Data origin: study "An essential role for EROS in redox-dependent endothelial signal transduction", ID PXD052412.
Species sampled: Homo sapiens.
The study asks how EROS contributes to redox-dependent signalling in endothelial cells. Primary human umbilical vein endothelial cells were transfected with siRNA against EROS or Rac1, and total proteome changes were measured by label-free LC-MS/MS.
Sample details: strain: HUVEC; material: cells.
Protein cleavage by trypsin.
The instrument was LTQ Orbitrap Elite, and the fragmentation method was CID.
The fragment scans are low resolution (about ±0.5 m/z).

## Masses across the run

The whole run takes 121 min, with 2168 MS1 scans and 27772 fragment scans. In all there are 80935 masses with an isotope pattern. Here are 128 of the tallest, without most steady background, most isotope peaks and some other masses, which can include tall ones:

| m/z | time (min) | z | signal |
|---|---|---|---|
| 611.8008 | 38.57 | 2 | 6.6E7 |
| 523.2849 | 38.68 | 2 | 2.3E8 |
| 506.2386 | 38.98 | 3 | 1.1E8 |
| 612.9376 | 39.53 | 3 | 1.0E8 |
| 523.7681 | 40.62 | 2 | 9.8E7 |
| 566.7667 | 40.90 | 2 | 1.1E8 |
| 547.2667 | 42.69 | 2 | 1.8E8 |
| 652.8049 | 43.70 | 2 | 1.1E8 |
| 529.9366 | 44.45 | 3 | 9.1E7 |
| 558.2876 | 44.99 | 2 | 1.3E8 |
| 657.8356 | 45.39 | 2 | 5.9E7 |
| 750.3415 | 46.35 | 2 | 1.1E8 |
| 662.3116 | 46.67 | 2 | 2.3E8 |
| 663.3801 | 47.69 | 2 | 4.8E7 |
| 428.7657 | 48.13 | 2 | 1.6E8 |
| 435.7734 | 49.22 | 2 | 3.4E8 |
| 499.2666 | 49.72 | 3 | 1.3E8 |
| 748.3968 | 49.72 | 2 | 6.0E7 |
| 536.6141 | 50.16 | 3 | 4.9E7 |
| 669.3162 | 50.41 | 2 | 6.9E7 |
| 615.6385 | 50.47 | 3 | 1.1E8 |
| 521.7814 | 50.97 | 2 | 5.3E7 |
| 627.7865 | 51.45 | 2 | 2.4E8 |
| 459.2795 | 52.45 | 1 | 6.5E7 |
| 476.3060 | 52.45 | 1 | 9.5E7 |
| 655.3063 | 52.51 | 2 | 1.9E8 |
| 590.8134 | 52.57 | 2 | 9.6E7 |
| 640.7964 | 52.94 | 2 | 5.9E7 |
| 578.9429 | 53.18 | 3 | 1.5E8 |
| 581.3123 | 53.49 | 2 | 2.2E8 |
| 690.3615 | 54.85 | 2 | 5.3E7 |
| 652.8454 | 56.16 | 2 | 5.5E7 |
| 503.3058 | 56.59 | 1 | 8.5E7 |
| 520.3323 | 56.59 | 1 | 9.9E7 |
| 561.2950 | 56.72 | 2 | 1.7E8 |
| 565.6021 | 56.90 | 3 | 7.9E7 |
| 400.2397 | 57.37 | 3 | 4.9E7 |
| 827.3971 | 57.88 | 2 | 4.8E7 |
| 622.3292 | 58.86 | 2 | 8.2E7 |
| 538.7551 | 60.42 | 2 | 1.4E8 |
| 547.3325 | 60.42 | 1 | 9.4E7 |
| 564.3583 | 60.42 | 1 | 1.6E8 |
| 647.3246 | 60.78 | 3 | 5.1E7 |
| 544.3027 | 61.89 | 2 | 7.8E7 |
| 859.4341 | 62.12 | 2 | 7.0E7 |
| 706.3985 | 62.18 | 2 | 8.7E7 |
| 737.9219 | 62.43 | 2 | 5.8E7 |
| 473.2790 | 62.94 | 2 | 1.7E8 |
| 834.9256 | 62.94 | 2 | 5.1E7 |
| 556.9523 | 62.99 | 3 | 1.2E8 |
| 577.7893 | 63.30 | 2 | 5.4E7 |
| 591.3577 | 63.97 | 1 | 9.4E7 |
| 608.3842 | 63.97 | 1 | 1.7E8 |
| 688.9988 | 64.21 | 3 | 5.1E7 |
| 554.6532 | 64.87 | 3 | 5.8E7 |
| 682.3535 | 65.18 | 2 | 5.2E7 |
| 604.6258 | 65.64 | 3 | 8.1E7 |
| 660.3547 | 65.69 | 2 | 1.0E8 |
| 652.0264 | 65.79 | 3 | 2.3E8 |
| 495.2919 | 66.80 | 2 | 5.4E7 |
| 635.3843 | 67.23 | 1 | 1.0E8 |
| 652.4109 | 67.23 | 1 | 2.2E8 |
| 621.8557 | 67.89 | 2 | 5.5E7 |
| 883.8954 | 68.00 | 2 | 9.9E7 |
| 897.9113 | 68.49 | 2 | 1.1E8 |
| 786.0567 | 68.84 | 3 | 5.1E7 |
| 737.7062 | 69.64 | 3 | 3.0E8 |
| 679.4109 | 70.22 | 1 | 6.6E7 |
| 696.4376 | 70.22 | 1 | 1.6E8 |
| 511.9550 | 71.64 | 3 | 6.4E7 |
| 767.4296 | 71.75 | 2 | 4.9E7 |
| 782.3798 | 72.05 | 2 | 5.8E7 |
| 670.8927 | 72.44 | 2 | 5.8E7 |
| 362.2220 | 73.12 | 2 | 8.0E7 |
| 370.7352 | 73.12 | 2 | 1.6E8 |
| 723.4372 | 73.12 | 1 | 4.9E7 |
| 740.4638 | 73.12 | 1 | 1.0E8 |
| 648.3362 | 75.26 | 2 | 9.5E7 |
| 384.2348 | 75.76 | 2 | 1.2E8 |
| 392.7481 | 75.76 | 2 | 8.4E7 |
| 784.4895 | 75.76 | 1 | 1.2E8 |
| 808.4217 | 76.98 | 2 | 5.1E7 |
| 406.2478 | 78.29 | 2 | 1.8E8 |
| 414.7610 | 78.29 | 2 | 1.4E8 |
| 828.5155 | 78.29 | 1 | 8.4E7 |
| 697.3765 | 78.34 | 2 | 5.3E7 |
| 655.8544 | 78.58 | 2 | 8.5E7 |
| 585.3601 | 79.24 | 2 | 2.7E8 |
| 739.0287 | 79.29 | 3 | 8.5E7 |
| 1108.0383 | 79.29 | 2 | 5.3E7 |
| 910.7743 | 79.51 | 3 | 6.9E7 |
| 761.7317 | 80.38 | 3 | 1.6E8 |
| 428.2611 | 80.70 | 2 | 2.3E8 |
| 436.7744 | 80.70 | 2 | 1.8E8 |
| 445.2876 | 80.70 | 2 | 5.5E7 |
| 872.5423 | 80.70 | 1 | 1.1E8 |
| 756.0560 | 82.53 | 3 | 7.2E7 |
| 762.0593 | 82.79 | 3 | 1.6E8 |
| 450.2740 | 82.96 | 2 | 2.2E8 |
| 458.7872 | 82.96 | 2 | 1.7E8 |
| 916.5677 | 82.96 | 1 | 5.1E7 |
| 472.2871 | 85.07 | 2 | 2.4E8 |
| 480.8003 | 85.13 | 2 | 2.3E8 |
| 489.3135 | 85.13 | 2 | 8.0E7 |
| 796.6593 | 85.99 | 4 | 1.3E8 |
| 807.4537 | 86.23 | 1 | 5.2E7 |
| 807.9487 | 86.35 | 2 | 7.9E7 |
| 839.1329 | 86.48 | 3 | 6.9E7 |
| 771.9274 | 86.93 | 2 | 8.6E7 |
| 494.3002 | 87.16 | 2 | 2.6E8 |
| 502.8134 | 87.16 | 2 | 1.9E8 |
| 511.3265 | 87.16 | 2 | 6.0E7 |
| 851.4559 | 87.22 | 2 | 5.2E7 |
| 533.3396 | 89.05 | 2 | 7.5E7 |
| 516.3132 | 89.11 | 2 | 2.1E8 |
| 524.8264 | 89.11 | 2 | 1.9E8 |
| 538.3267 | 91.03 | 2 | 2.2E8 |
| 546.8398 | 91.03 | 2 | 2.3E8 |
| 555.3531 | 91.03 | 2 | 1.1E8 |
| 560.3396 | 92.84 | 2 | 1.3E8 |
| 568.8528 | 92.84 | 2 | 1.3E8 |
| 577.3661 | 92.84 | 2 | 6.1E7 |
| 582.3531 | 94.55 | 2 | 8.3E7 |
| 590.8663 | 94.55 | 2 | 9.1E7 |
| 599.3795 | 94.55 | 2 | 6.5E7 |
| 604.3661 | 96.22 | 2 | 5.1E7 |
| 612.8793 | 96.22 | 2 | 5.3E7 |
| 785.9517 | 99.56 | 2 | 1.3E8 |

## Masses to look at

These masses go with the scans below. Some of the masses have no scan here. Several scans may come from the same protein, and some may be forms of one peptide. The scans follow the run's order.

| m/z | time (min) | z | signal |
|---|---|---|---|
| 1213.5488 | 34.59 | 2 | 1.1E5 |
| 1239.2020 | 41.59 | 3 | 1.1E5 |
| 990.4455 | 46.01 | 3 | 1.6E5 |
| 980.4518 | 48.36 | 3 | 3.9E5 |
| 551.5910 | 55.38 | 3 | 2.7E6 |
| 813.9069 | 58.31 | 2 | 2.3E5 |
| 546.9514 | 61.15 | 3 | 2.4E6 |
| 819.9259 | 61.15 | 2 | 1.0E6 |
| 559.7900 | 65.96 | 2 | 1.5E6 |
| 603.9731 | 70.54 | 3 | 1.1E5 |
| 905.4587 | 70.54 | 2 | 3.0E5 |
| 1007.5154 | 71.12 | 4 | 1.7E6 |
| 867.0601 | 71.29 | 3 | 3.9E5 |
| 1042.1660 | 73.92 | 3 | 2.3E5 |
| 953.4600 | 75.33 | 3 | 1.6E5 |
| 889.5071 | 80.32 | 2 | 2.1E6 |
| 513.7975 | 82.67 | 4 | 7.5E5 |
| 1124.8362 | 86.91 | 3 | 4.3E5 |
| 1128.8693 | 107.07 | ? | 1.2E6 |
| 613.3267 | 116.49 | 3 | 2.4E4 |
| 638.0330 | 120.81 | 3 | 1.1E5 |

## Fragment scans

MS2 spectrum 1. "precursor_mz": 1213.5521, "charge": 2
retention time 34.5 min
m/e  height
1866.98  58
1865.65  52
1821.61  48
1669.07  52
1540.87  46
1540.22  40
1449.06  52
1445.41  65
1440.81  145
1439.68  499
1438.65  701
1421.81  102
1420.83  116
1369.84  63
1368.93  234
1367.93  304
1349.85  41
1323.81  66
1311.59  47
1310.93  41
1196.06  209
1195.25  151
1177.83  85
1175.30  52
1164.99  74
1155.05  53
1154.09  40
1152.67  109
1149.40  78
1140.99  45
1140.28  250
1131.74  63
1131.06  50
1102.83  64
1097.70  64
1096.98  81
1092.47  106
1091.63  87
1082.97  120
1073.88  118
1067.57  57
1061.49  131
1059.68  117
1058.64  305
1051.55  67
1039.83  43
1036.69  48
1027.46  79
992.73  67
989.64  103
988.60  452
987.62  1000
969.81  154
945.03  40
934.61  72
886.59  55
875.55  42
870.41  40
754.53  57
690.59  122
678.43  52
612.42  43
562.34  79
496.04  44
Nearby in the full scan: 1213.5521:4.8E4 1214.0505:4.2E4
Best hit: KDEGEGAAGAGDHKDPSLGAGEAASK via the M+1 peak - good
Protein: A-kinase anchor protein 12 (AKAP12, Q02952)
What each peak is: 987.62: y11, 1438.65: b15, 1439.68: b15 iso1, 988.60: y11 iso1, 1058.64: b12, 1367.93: y14, 1140.28: b25^2+ or y25-18^2+, 1368.93: y14 iso1, 969.81: y11-18, 690.59: y8, 1059.68: b12 iso1, 1420.83: b15-18, 1091.63: y24^2+, 1096.98: b24^2+, 562.34: y6, 1149.40: y25^2+, 1323.81: b14, 1102.83: y12, 1866.98: y21, 886.59: b10, 1349.85: y14-18

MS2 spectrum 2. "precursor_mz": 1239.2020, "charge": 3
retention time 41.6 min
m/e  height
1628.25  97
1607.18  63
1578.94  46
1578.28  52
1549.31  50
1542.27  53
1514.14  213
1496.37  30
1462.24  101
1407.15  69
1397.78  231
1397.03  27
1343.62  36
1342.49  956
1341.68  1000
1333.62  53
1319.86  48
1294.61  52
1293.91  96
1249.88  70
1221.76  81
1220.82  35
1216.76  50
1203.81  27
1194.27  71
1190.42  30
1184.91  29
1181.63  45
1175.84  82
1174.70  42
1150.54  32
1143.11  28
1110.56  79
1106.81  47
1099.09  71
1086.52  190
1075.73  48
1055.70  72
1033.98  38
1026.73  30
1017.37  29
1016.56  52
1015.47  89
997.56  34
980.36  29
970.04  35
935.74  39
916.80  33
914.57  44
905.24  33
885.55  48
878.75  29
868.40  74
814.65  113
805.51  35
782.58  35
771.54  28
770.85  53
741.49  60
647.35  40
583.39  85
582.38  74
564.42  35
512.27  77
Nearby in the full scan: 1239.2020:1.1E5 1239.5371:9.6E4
Best hit: EASDGTGASQEPPTTDSQEAQSPGHSSAGQEGEDTLR via the M+1 peak - tentative; alternatively EASDGTGASQEPPTTDSQEAQ(deam)SPGHSSAGQEGEDTLR - speculative
Protein: Torsin-1A-interacting protein 2 (TOR1AIP2, Q8NFQ8), if the peptide is right
What each peak is for the leading candidate: 1341.68: y26^2+, 1514.14: y29^2+, 814.65: y16^2+, 1628.25: y32^2+, 1015.47: b11-18, 1194.27: y23^2+, 1016.56: b11-18 iso1, 1549.31: y30^2+

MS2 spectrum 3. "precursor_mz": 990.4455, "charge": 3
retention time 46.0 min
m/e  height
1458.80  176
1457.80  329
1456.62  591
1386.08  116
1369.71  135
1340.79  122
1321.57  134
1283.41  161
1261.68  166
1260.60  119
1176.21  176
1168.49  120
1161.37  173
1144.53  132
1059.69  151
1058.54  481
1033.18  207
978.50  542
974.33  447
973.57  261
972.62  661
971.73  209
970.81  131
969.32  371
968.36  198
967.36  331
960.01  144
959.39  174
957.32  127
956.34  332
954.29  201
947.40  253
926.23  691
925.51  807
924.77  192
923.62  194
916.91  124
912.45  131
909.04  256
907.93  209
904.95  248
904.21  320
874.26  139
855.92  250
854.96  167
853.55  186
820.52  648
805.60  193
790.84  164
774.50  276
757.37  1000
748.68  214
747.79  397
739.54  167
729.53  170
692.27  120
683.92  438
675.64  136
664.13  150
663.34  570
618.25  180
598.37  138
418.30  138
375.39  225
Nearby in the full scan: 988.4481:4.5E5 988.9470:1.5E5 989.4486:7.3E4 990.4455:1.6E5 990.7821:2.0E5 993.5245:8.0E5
Best hit: FPDREENAVHSTEPVVQENGDEAGEGR via the M+1 peak - speculative; alternatively FPDREENAVHSTEPVVQEN(deam)GDEAGEGR - speculative
Protein: Vigilin (HDLBP, Q00341), if the peptide is right
What each peak is for the leading candidate: 1456.62: y14, 1058.54: b9, 747.79: b13-18^2+, 956.34: y18^2+, 1457.80: y14 iso1, 904.21: y9, 774.50: b6, 909.04: y25^3+, 1033.18: b18^2+ or y10, 805.60: b14^2+, 618.25: y6, 1176.21: b21^2+, 959.39: b8, 1161.37: y11, 854.96: b15^2+, 1059.69: b9 iso1, 598.37: b10^2+, 418.30: y4, 1144.53: y11-17, 692.27: b12^2+, 1260.60: y12

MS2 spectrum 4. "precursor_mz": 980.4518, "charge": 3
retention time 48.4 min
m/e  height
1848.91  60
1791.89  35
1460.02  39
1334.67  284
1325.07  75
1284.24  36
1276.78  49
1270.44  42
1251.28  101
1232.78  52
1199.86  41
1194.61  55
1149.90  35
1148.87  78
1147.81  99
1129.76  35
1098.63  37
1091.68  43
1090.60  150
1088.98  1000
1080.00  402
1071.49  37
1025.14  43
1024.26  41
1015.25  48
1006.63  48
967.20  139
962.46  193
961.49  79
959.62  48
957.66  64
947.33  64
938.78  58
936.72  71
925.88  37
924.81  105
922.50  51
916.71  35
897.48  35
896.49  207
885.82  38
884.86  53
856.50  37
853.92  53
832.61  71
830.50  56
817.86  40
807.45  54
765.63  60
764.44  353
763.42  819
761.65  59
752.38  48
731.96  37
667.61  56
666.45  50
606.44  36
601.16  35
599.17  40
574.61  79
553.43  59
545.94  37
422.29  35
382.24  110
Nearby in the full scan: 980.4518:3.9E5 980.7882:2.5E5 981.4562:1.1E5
Best hit: RPGGAGGPPIQDEDEGEEGPTEPPPAEPR via the M+1 peak - tentative; alternatively RPGGAGGPPIQ(deam)DEDEGEEGPTEPPPAEPR - speculative
The 1 Da shift has two readings: isotope or deamidation.
Protein: Protein phosphatase 1 regulatory subunit 12C (PPP1R12C, Q9BZL4)
What each peak is for the leading candidate: 763.42: y7, 764.44: y7 iso1, 896.49: b18^2+, 1090.60: y10, 967.20: y18-18^2+, 382.24: y7^2+, 924.81: b19^2+, 1147.81: y11, 574.61: y11^2+, 1148.87: y11 iso1, 1848.91: b19, 553.43: b7, 853.92: y16^2+, 1232.78: b13, 666.45: y6, 1276.78: y12, 1091.68: y10 iso1, 1024.26: b21^2+, 731.96: y14^2+, 545.94: y10^2+, 1791.89: b18, 1129.76: y11-18, 422.29: b5-17

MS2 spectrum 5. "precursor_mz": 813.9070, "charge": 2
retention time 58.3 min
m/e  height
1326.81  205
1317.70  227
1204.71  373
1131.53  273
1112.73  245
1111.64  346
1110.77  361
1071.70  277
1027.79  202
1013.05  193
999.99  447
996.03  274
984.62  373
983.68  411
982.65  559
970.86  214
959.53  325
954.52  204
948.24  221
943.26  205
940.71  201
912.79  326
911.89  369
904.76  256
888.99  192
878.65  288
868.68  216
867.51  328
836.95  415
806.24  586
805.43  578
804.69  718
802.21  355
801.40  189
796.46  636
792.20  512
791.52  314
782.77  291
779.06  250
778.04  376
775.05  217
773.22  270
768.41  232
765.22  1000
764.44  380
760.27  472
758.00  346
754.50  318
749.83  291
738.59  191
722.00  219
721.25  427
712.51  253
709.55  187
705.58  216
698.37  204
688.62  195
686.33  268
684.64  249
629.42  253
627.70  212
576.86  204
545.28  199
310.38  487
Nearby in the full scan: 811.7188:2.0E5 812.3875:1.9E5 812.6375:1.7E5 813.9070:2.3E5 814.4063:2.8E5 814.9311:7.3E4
Best hit: VSNSEKDIMAEIYK - firm
Protein: Cathepsin B (CTSB, P07858)
What each peak is: 982.65: y8, 310.38: y2, 721.25: y12^2+, 983.68: y8 iso1, 764.44: y13^2+, 1204.71: b11, 1110.77: y9, 867.51: y7, 754.50: y6, 1317.70: b12, 868.68: y7 iso1, 1326.81: y11

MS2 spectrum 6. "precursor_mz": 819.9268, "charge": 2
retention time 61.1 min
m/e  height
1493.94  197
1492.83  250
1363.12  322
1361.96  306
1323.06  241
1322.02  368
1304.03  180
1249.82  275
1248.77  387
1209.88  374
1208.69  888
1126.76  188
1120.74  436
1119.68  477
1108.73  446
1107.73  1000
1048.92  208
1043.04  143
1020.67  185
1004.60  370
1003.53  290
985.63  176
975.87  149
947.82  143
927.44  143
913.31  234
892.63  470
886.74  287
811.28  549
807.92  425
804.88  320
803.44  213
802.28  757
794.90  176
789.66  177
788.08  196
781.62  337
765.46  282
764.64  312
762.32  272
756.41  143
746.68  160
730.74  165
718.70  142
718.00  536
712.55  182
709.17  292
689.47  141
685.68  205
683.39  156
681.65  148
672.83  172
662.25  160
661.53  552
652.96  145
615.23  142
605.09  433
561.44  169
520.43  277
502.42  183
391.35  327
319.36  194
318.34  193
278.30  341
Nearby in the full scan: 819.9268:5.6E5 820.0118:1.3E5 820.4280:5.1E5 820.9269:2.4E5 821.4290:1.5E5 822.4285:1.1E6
Best hit: GFILTSQKEDEIMK - firm
Protein: Tumor necrosis factor ligand superfamily member 4 (TNFSF4, P23510)
What each peak is: 1107.73: y9, 1208.69: y10, 661.53: y11^2+, 811.28: p-18^2+, 718.00: y12^2+, 1119.68: b10, 892.63: y7, 1108.73: y9 iso1, 605.09: y10^2+, 1248.77: b11, 1209.88: y10 iso1, 1004.60: b9, 278.30: y2, 391.35: y3, 1363.12: b12 iso1, 764.64: y6, 1361.96: b12, 709.17: y12-18^2+, 520.43: y4, 1249.82: b11 iso1, 1492.83: b13, 1493.94: b13 iso1, 318.34: b3, 1020.67: y8, 502.42: y4-18, 681.65: b12^2+

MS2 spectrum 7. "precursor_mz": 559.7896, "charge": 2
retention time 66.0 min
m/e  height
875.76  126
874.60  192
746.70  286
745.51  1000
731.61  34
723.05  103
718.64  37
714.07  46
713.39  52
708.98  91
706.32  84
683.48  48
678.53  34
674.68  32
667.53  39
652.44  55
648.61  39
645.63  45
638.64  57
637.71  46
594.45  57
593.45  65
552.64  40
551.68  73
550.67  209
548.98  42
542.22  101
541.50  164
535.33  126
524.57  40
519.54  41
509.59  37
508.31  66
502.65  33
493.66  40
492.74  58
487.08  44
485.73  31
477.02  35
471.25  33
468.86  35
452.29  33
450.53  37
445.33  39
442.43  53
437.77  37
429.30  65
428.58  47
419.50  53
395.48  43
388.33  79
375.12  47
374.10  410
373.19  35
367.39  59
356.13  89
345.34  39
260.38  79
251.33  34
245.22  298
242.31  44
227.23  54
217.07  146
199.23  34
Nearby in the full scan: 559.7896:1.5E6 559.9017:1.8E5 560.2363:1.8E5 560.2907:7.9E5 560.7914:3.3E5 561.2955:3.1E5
Best hit: DEEPLFQLK - firm
Protein: Tumor necrosis factor ligand superfamily member 4 (TNFSF4, P23510)
What each peak is: 745.51: y6, 374.10: b3, 245.22: b2, 746.70: y6 iso1, 550.67: p-18^2+, 874.60: y7, 217.07: a2, 875.76: y7 iso1, 535.33: y4, 356.13: b3-18, 260.38: y2, 388.33: y3, 227.23: b2-18, 713.39: b6-18, 375.12: b3 iso1, 648.61: y5, 471.25: b4

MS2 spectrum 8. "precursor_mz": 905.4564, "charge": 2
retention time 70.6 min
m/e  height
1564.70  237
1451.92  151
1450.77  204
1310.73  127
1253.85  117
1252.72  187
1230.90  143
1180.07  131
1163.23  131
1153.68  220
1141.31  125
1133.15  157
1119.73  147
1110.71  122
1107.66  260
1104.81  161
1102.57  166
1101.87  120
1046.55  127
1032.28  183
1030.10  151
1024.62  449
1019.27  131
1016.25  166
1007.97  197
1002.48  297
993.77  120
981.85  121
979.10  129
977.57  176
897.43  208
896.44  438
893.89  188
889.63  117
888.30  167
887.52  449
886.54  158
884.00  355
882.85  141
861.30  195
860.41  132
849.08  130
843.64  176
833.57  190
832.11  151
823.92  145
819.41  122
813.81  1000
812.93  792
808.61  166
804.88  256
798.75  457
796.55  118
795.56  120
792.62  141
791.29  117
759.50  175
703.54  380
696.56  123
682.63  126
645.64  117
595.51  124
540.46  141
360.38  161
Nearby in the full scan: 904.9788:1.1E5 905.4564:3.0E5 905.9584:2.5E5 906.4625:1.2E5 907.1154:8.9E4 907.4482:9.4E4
Best hit: ERFFIKPQSMGENAR - good
Protein: Ciliogenesis and planar polarity effector 1 (CPLANE1, Q9H799)
What each peak is: 896.44: p-18^2+, 1564.70: b13, 1450.77: b12, 360.38: y3, 1451.92: b12 iso1, 1046.55: b8

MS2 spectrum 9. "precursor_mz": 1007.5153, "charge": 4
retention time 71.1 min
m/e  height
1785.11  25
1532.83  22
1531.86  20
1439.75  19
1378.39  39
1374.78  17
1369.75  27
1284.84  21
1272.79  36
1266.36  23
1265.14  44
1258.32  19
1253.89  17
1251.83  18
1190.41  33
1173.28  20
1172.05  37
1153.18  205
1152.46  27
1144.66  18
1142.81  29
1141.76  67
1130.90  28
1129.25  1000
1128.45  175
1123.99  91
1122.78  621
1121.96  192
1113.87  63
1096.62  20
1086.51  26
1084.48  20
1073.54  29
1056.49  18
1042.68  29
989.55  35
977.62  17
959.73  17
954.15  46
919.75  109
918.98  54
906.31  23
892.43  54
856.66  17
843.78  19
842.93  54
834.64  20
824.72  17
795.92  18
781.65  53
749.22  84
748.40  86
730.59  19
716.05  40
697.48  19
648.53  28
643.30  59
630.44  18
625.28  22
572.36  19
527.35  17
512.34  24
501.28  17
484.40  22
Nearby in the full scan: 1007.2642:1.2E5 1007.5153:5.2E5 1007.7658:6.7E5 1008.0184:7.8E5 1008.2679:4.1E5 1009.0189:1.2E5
Best hit: LTDELAPPKPPLPEGEVPPPRPPPPEEKDEEFPEQK via the M+1 peak - fair; alternatively LTDELAPPKPPLPEGEVPPPR(cit)PPPPEEKDEEFPEQK - speculative
The 1 Da shift has two readings: isotope or deamidation.
Protein: Vinculin (VCL, P18206), if the peptide is right
What each peak is for the leading candidate: 1121.96: y19^2+, 1128.45: y30^3+, 748.40: y19^3+, 1141.76: b11-18, 643.30: b6, 842.93: b16^2+, 918.98: y24^3+, 892.43: b17^2+, 781.65: y20^3+, 1272.79: b12, 989.55: b19^2+, 1073.54: y18^2+, 1142.81: b11-18 iso1, 648.53: y5, 1152.46: y31^3+, 1369.75: b13, 906.31: y7, 625.28: b6-18

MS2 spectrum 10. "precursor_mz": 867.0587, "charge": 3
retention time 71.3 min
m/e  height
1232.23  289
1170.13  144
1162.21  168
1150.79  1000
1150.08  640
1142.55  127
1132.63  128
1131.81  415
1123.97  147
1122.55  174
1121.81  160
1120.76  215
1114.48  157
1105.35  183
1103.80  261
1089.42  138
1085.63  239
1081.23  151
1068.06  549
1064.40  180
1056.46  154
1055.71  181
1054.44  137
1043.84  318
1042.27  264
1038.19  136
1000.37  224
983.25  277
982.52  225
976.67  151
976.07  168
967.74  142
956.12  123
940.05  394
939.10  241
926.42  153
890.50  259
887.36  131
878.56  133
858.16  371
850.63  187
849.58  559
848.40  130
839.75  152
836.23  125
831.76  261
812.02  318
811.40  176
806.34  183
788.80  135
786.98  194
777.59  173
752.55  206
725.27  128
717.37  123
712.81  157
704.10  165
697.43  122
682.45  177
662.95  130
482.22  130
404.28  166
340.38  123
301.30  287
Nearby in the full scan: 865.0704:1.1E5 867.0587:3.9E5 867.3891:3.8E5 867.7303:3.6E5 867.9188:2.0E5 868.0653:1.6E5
Best hit: no confident match

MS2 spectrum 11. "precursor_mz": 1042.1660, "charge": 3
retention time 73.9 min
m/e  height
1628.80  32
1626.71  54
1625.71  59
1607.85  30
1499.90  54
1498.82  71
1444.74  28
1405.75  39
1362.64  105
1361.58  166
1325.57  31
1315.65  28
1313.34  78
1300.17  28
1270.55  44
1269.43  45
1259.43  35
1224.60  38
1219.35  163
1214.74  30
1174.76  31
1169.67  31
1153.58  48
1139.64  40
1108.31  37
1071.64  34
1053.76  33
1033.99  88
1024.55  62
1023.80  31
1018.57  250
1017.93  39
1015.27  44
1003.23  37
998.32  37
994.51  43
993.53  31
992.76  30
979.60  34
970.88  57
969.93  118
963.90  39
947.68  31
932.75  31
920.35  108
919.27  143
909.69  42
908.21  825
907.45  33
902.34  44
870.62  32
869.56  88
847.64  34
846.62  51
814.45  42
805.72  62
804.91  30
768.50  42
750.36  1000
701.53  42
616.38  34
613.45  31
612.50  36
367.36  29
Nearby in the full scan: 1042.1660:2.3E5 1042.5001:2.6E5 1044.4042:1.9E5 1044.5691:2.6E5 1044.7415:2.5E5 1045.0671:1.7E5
Best hit: ESWPGMGSGEAPTPLQPPEEVTPHPATPAR via the M+1 peak - good
Protein: Kinesin-like protein KIF1C (KIF1C, O43896)
What each peak is: 750.36: y14^2+, 908.21: y27^3+, 1361.58: y27^2+, 919.27: y17^2+, 969.93: y18^2+ or y28^3+, 869.56: y26-18^3+, 1498.82: y14, 1625.71: b16, 1499.90: y14 iso1, 1626.71: b16 iso1, 846.62: y8, 701.53: y13^2+, 1139.64: b22^2+, 612.50: y6, 847.64: y8 iso1, 1053.76: y20^2+, 947.68: y9

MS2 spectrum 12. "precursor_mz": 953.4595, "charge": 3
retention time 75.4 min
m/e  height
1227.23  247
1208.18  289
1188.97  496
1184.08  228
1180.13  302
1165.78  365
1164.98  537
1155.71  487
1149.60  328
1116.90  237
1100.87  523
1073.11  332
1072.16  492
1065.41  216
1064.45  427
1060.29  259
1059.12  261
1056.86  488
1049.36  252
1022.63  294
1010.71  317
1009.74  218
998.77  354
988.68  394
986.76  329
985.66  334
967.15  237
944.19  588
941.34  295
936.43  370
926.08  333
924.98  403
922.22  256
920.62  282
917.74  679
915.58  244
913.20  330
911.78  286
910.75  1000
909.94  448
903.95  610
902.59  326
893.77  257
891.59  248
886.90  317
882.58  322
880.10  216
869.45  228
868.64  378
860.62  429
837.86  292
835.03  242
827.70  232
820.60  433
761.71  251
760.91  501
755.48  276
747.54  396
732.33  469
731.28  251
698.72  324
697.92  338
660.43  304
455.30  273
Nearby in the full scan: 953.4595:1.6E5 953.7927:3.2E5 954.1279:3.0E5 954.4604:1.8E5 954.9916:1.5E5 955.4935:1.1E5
Best hit: NGQLSTIN(deam)GVAEQDELSLQEGDLNGQK - tentative; alternatively N(deam)GQLSTINGVAEQDELSLQEGDLNGQK - speculative
Too few site-determining ions to place the modification firmly.
Protein: A-kinase anchor protein 12 (AKAP12, Q02952), if the peptide is right
What each peak is for the leading candidate: 860.62: y8, 988.68: y9, 868.64: b9-18, 936.43: b18^2+, 985.66: b10, 1180.13: y22^2+, 837.86: y15^2+, 869.45: b9-18 iso1

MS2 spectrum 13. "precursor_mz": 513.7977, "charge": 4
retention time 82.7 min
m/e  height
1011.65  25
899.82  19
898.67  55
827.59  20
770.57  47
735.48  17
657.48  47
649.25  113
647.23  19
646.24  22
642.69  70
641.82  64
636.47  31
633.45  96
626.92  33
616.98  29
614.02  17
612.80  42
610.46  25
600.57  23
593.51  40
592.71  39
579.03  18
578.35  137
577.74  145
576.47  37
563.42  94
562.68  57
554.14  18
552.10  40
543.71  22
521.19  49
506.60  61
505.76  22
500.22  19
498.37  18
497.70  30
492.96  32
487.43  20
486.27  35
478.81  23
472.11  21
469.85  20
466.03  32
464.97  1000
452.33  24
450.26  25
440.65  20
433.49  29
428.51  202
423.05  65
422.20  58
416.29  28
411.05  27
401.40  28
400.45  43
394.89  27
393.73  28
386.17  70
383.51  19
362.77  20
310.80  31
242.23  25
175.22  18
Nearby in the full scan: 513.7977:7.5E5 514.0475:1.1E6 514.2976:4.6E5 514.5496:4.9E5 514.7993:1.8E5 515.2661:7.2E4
Best hit: LSAQAEGLQLLPGLIHVHR - firm
Protein: Nitric oxide synthase 3 (NOS3, P29474)
What each peak is: 464.97: y8^2+, 428.51: y11^3+, 577.74: y10^2+, 506.60: b10^2+, 898.67: b9, 770.57: b8, 657.48: b7, 400.45: b4, 1011.65: b10, 600.57: b6, 899.82: b9 iso1

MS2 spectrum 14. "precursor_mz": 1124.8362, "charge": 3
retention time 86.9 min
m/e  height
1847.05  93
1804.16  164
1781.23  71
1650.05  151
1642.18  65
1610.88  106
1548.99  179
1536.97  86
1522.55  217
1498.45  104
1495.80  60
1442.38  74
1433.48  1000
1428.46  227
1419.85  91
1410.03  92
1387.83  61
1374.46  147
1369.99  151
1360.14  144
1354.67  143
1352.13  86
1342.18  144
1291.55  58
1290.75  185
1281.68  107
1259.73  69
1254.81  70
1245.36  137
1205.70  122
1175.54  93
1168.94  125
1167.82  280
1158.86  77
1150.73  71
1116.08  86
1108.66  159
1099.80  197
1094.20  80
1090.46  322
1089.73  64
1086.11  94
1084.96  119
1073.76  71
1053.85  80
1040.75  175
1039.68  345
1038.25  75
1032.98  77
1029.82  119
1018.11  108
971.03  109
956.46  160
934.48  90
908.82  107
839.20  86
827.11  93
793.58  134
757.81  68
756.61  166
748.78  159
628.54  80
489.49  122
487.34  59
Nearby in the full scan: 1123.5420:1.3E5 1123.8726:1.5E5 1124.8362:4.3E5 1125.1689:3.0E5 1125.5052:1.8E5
Best hit: YITEPEMVFEEHEVNEDIQ(deam)PMTAFESEK - tentative; alternatively YITEPEMVFEEHEVN(deam)EDIQPMTAFESEK - speculative
Too few site-determining ions to place the modification firmly.
Protein: G-rich sequence factor 1 (GRSF1, Q12849)
What each peak is for the leading candidate: 1433.48: y24^2+, 1039.68: y9, 1167.82: b19^2+, 1548.99: y26^2+ or b26^2+, 1040.75: y9 iso1, 956.46: y24^3+, 1205.70: y20^2+, 1281.68: y11 or b21^2+, 1498.45: y25^2+, 934.48: y16^2+, 1094.20: b18-18^2+, 1032.98: y26^3+

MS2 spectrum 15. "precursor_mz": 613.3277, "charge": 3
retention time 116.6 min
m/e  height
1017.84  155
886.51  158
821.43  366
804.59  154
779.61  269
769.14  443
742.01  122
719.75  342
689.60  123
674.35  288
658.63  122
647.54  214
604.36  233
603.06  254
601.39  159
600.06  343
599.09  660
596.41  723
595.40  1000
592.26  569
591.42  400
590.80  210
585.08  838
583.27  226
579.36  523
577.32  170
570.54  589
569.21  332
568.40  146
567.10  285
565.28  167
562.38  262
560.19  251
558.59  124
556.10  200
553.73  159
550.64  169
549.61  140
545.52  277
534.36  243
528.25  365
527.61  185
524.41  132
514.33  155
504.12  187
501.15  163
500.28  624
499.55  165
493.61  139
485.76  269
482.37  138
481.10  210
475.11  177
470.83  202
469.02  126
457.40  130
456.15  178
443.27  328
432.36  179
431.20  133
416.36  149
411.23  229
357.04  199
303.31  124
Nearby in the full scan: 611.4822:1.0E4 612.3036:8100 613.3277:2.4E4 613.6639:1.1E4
Best hit: YVIQDLATLFEELQR - good
Protein: HEAT repeat-containing protein 1 (HEATR1, Q9H583)
What each peak is: 500.28: b9-18^2+, 821.43: y6, 674.35: y5, 647.54: b11^2+, 553.73: y9^2+, 601.39: b5-18 or y10-18^2+, 416.36: y3, 303.31: y2

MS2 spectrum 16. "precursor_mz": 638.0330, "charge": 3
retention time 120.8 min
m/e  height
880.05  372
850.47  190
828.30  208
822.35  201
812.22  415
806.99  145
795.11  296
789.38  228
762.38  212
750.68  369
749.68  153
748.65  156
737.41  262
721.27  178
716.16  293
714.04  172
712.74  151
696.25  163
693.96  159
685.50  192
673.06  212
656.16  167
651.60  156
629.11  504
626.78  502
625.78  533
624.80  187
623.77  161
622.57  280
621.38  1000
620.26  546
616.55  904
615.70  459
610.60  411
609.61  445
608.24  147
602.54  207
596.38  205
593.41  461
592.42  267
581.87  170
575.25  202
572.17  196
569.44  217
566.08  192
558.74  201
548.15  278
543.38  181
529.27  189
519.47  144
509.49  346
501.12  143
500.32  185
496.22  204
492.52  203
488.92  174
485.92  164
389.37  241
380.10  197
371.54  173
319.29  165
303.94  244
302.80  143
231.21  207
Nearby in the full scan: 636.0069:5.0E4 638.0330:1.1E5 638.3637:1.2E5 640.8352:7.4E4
Best hit: VLLLAGSSAGGTGVLLNVDR - good
Protein: Palmitoleoyl-protein carboxylesterase NOTUM (NOTUM, Q6P988)
What each peak is: 616.55: y5, 812.22: b18^2+, 592.42: b14^2+, 737.41: y16^2+, 389.37: y3, 492.52: b5-18

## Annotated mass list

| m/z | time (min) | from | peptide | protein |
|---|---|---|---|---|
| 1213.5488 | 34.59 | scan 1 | KDEGEGAAGAGDHKDPSLGAGEAASK via the M+1 peak | AKAP12 |
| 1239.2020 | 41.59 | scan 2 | EASDGTGASQEPPTTDSQEAQSPGHSSAGQEGEDTLR via the M+1 peak (only a guess) | TOR1AIP2, if the peptide is right |
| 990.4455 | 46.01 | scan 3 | FPDREENAVHSTEPVVQENGDEAGEGR via the M+1 peak (only a guess) | HDLBP, if the peptide is right |
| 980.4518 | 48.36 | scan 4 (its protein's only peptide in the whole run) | RPGGAGGPPIQDEDEGEEGPTEPPPAEPR via the M+1 peak (uncertain) | PPP1R12C (rests on one peptide) |
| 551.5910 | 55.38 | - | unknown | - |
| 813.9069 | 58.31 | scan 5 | VSNSEKDIMAEIYK | CTSB |
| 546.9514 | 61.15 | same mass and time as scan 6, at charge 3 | GFILTSQKEDEIMK | TNFSF4 |
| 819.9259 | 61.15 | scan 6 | GFILTSQKEDEIMK | TNFSF4 |
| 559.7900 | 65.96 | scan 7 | DEEPLFQLK | TNFSF4 |
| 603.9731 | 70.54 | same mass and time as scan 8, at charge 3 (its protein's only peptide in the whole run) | ERFFIKPQSMGENAR | CPLANE1 (rests on one peptide) |
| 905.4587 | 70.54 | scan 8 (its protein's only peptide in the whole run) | ERFFIKPQSMGENAR | CPLANE1 (rests on one peptide) |
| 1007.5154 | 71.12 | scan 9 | LTDELAPPKPPLPEGEVPPPRPPPPEEKDEEFPEQK via the M+1 peak (uncertain) | VCL, if the peptide is right |
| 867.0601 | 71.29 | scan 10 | unknown | - |
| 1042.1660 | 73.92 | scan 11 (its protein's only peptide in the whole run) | ESWPGMGSGEAPTPLQPPEEVTPHPATPAR via the M+1 peak | KIF1C (rests on one peptide) |
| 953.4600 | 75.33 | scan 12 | NGQLSTIN(deam)GVAEQDELSLQEGDLNGQK (uncertain) | AKAP12, if the peptide is right |
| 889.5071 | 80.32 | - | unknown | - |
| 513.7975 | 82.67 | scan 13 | LSAQAEGLQLLPGLIHVHR | NOS3 |
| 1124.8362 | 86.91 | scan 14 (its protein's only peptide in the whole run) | YITEPEMVFEEHEVNEDIQ(deam)PMTAFESEK (site uncertain) | GRSF1 (rests on one peptide) |
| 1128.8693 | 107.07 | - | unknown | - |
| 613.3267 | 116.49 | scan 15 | YVIQDLATLFEELQR | HEATR1 |
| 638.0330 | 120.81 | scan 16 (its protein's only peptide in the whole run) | VLLLAGSSAGGTGVLLNVDR | NOTUM (rests on one peptide) |

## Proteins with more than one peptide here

- Scans 6 and 7: 2 peptides of Tumor necrosis factor ligand superfamily member 4 (TNFSF4, P23510). These scans cover residues 74-87 and 122-130 of its 183 residues.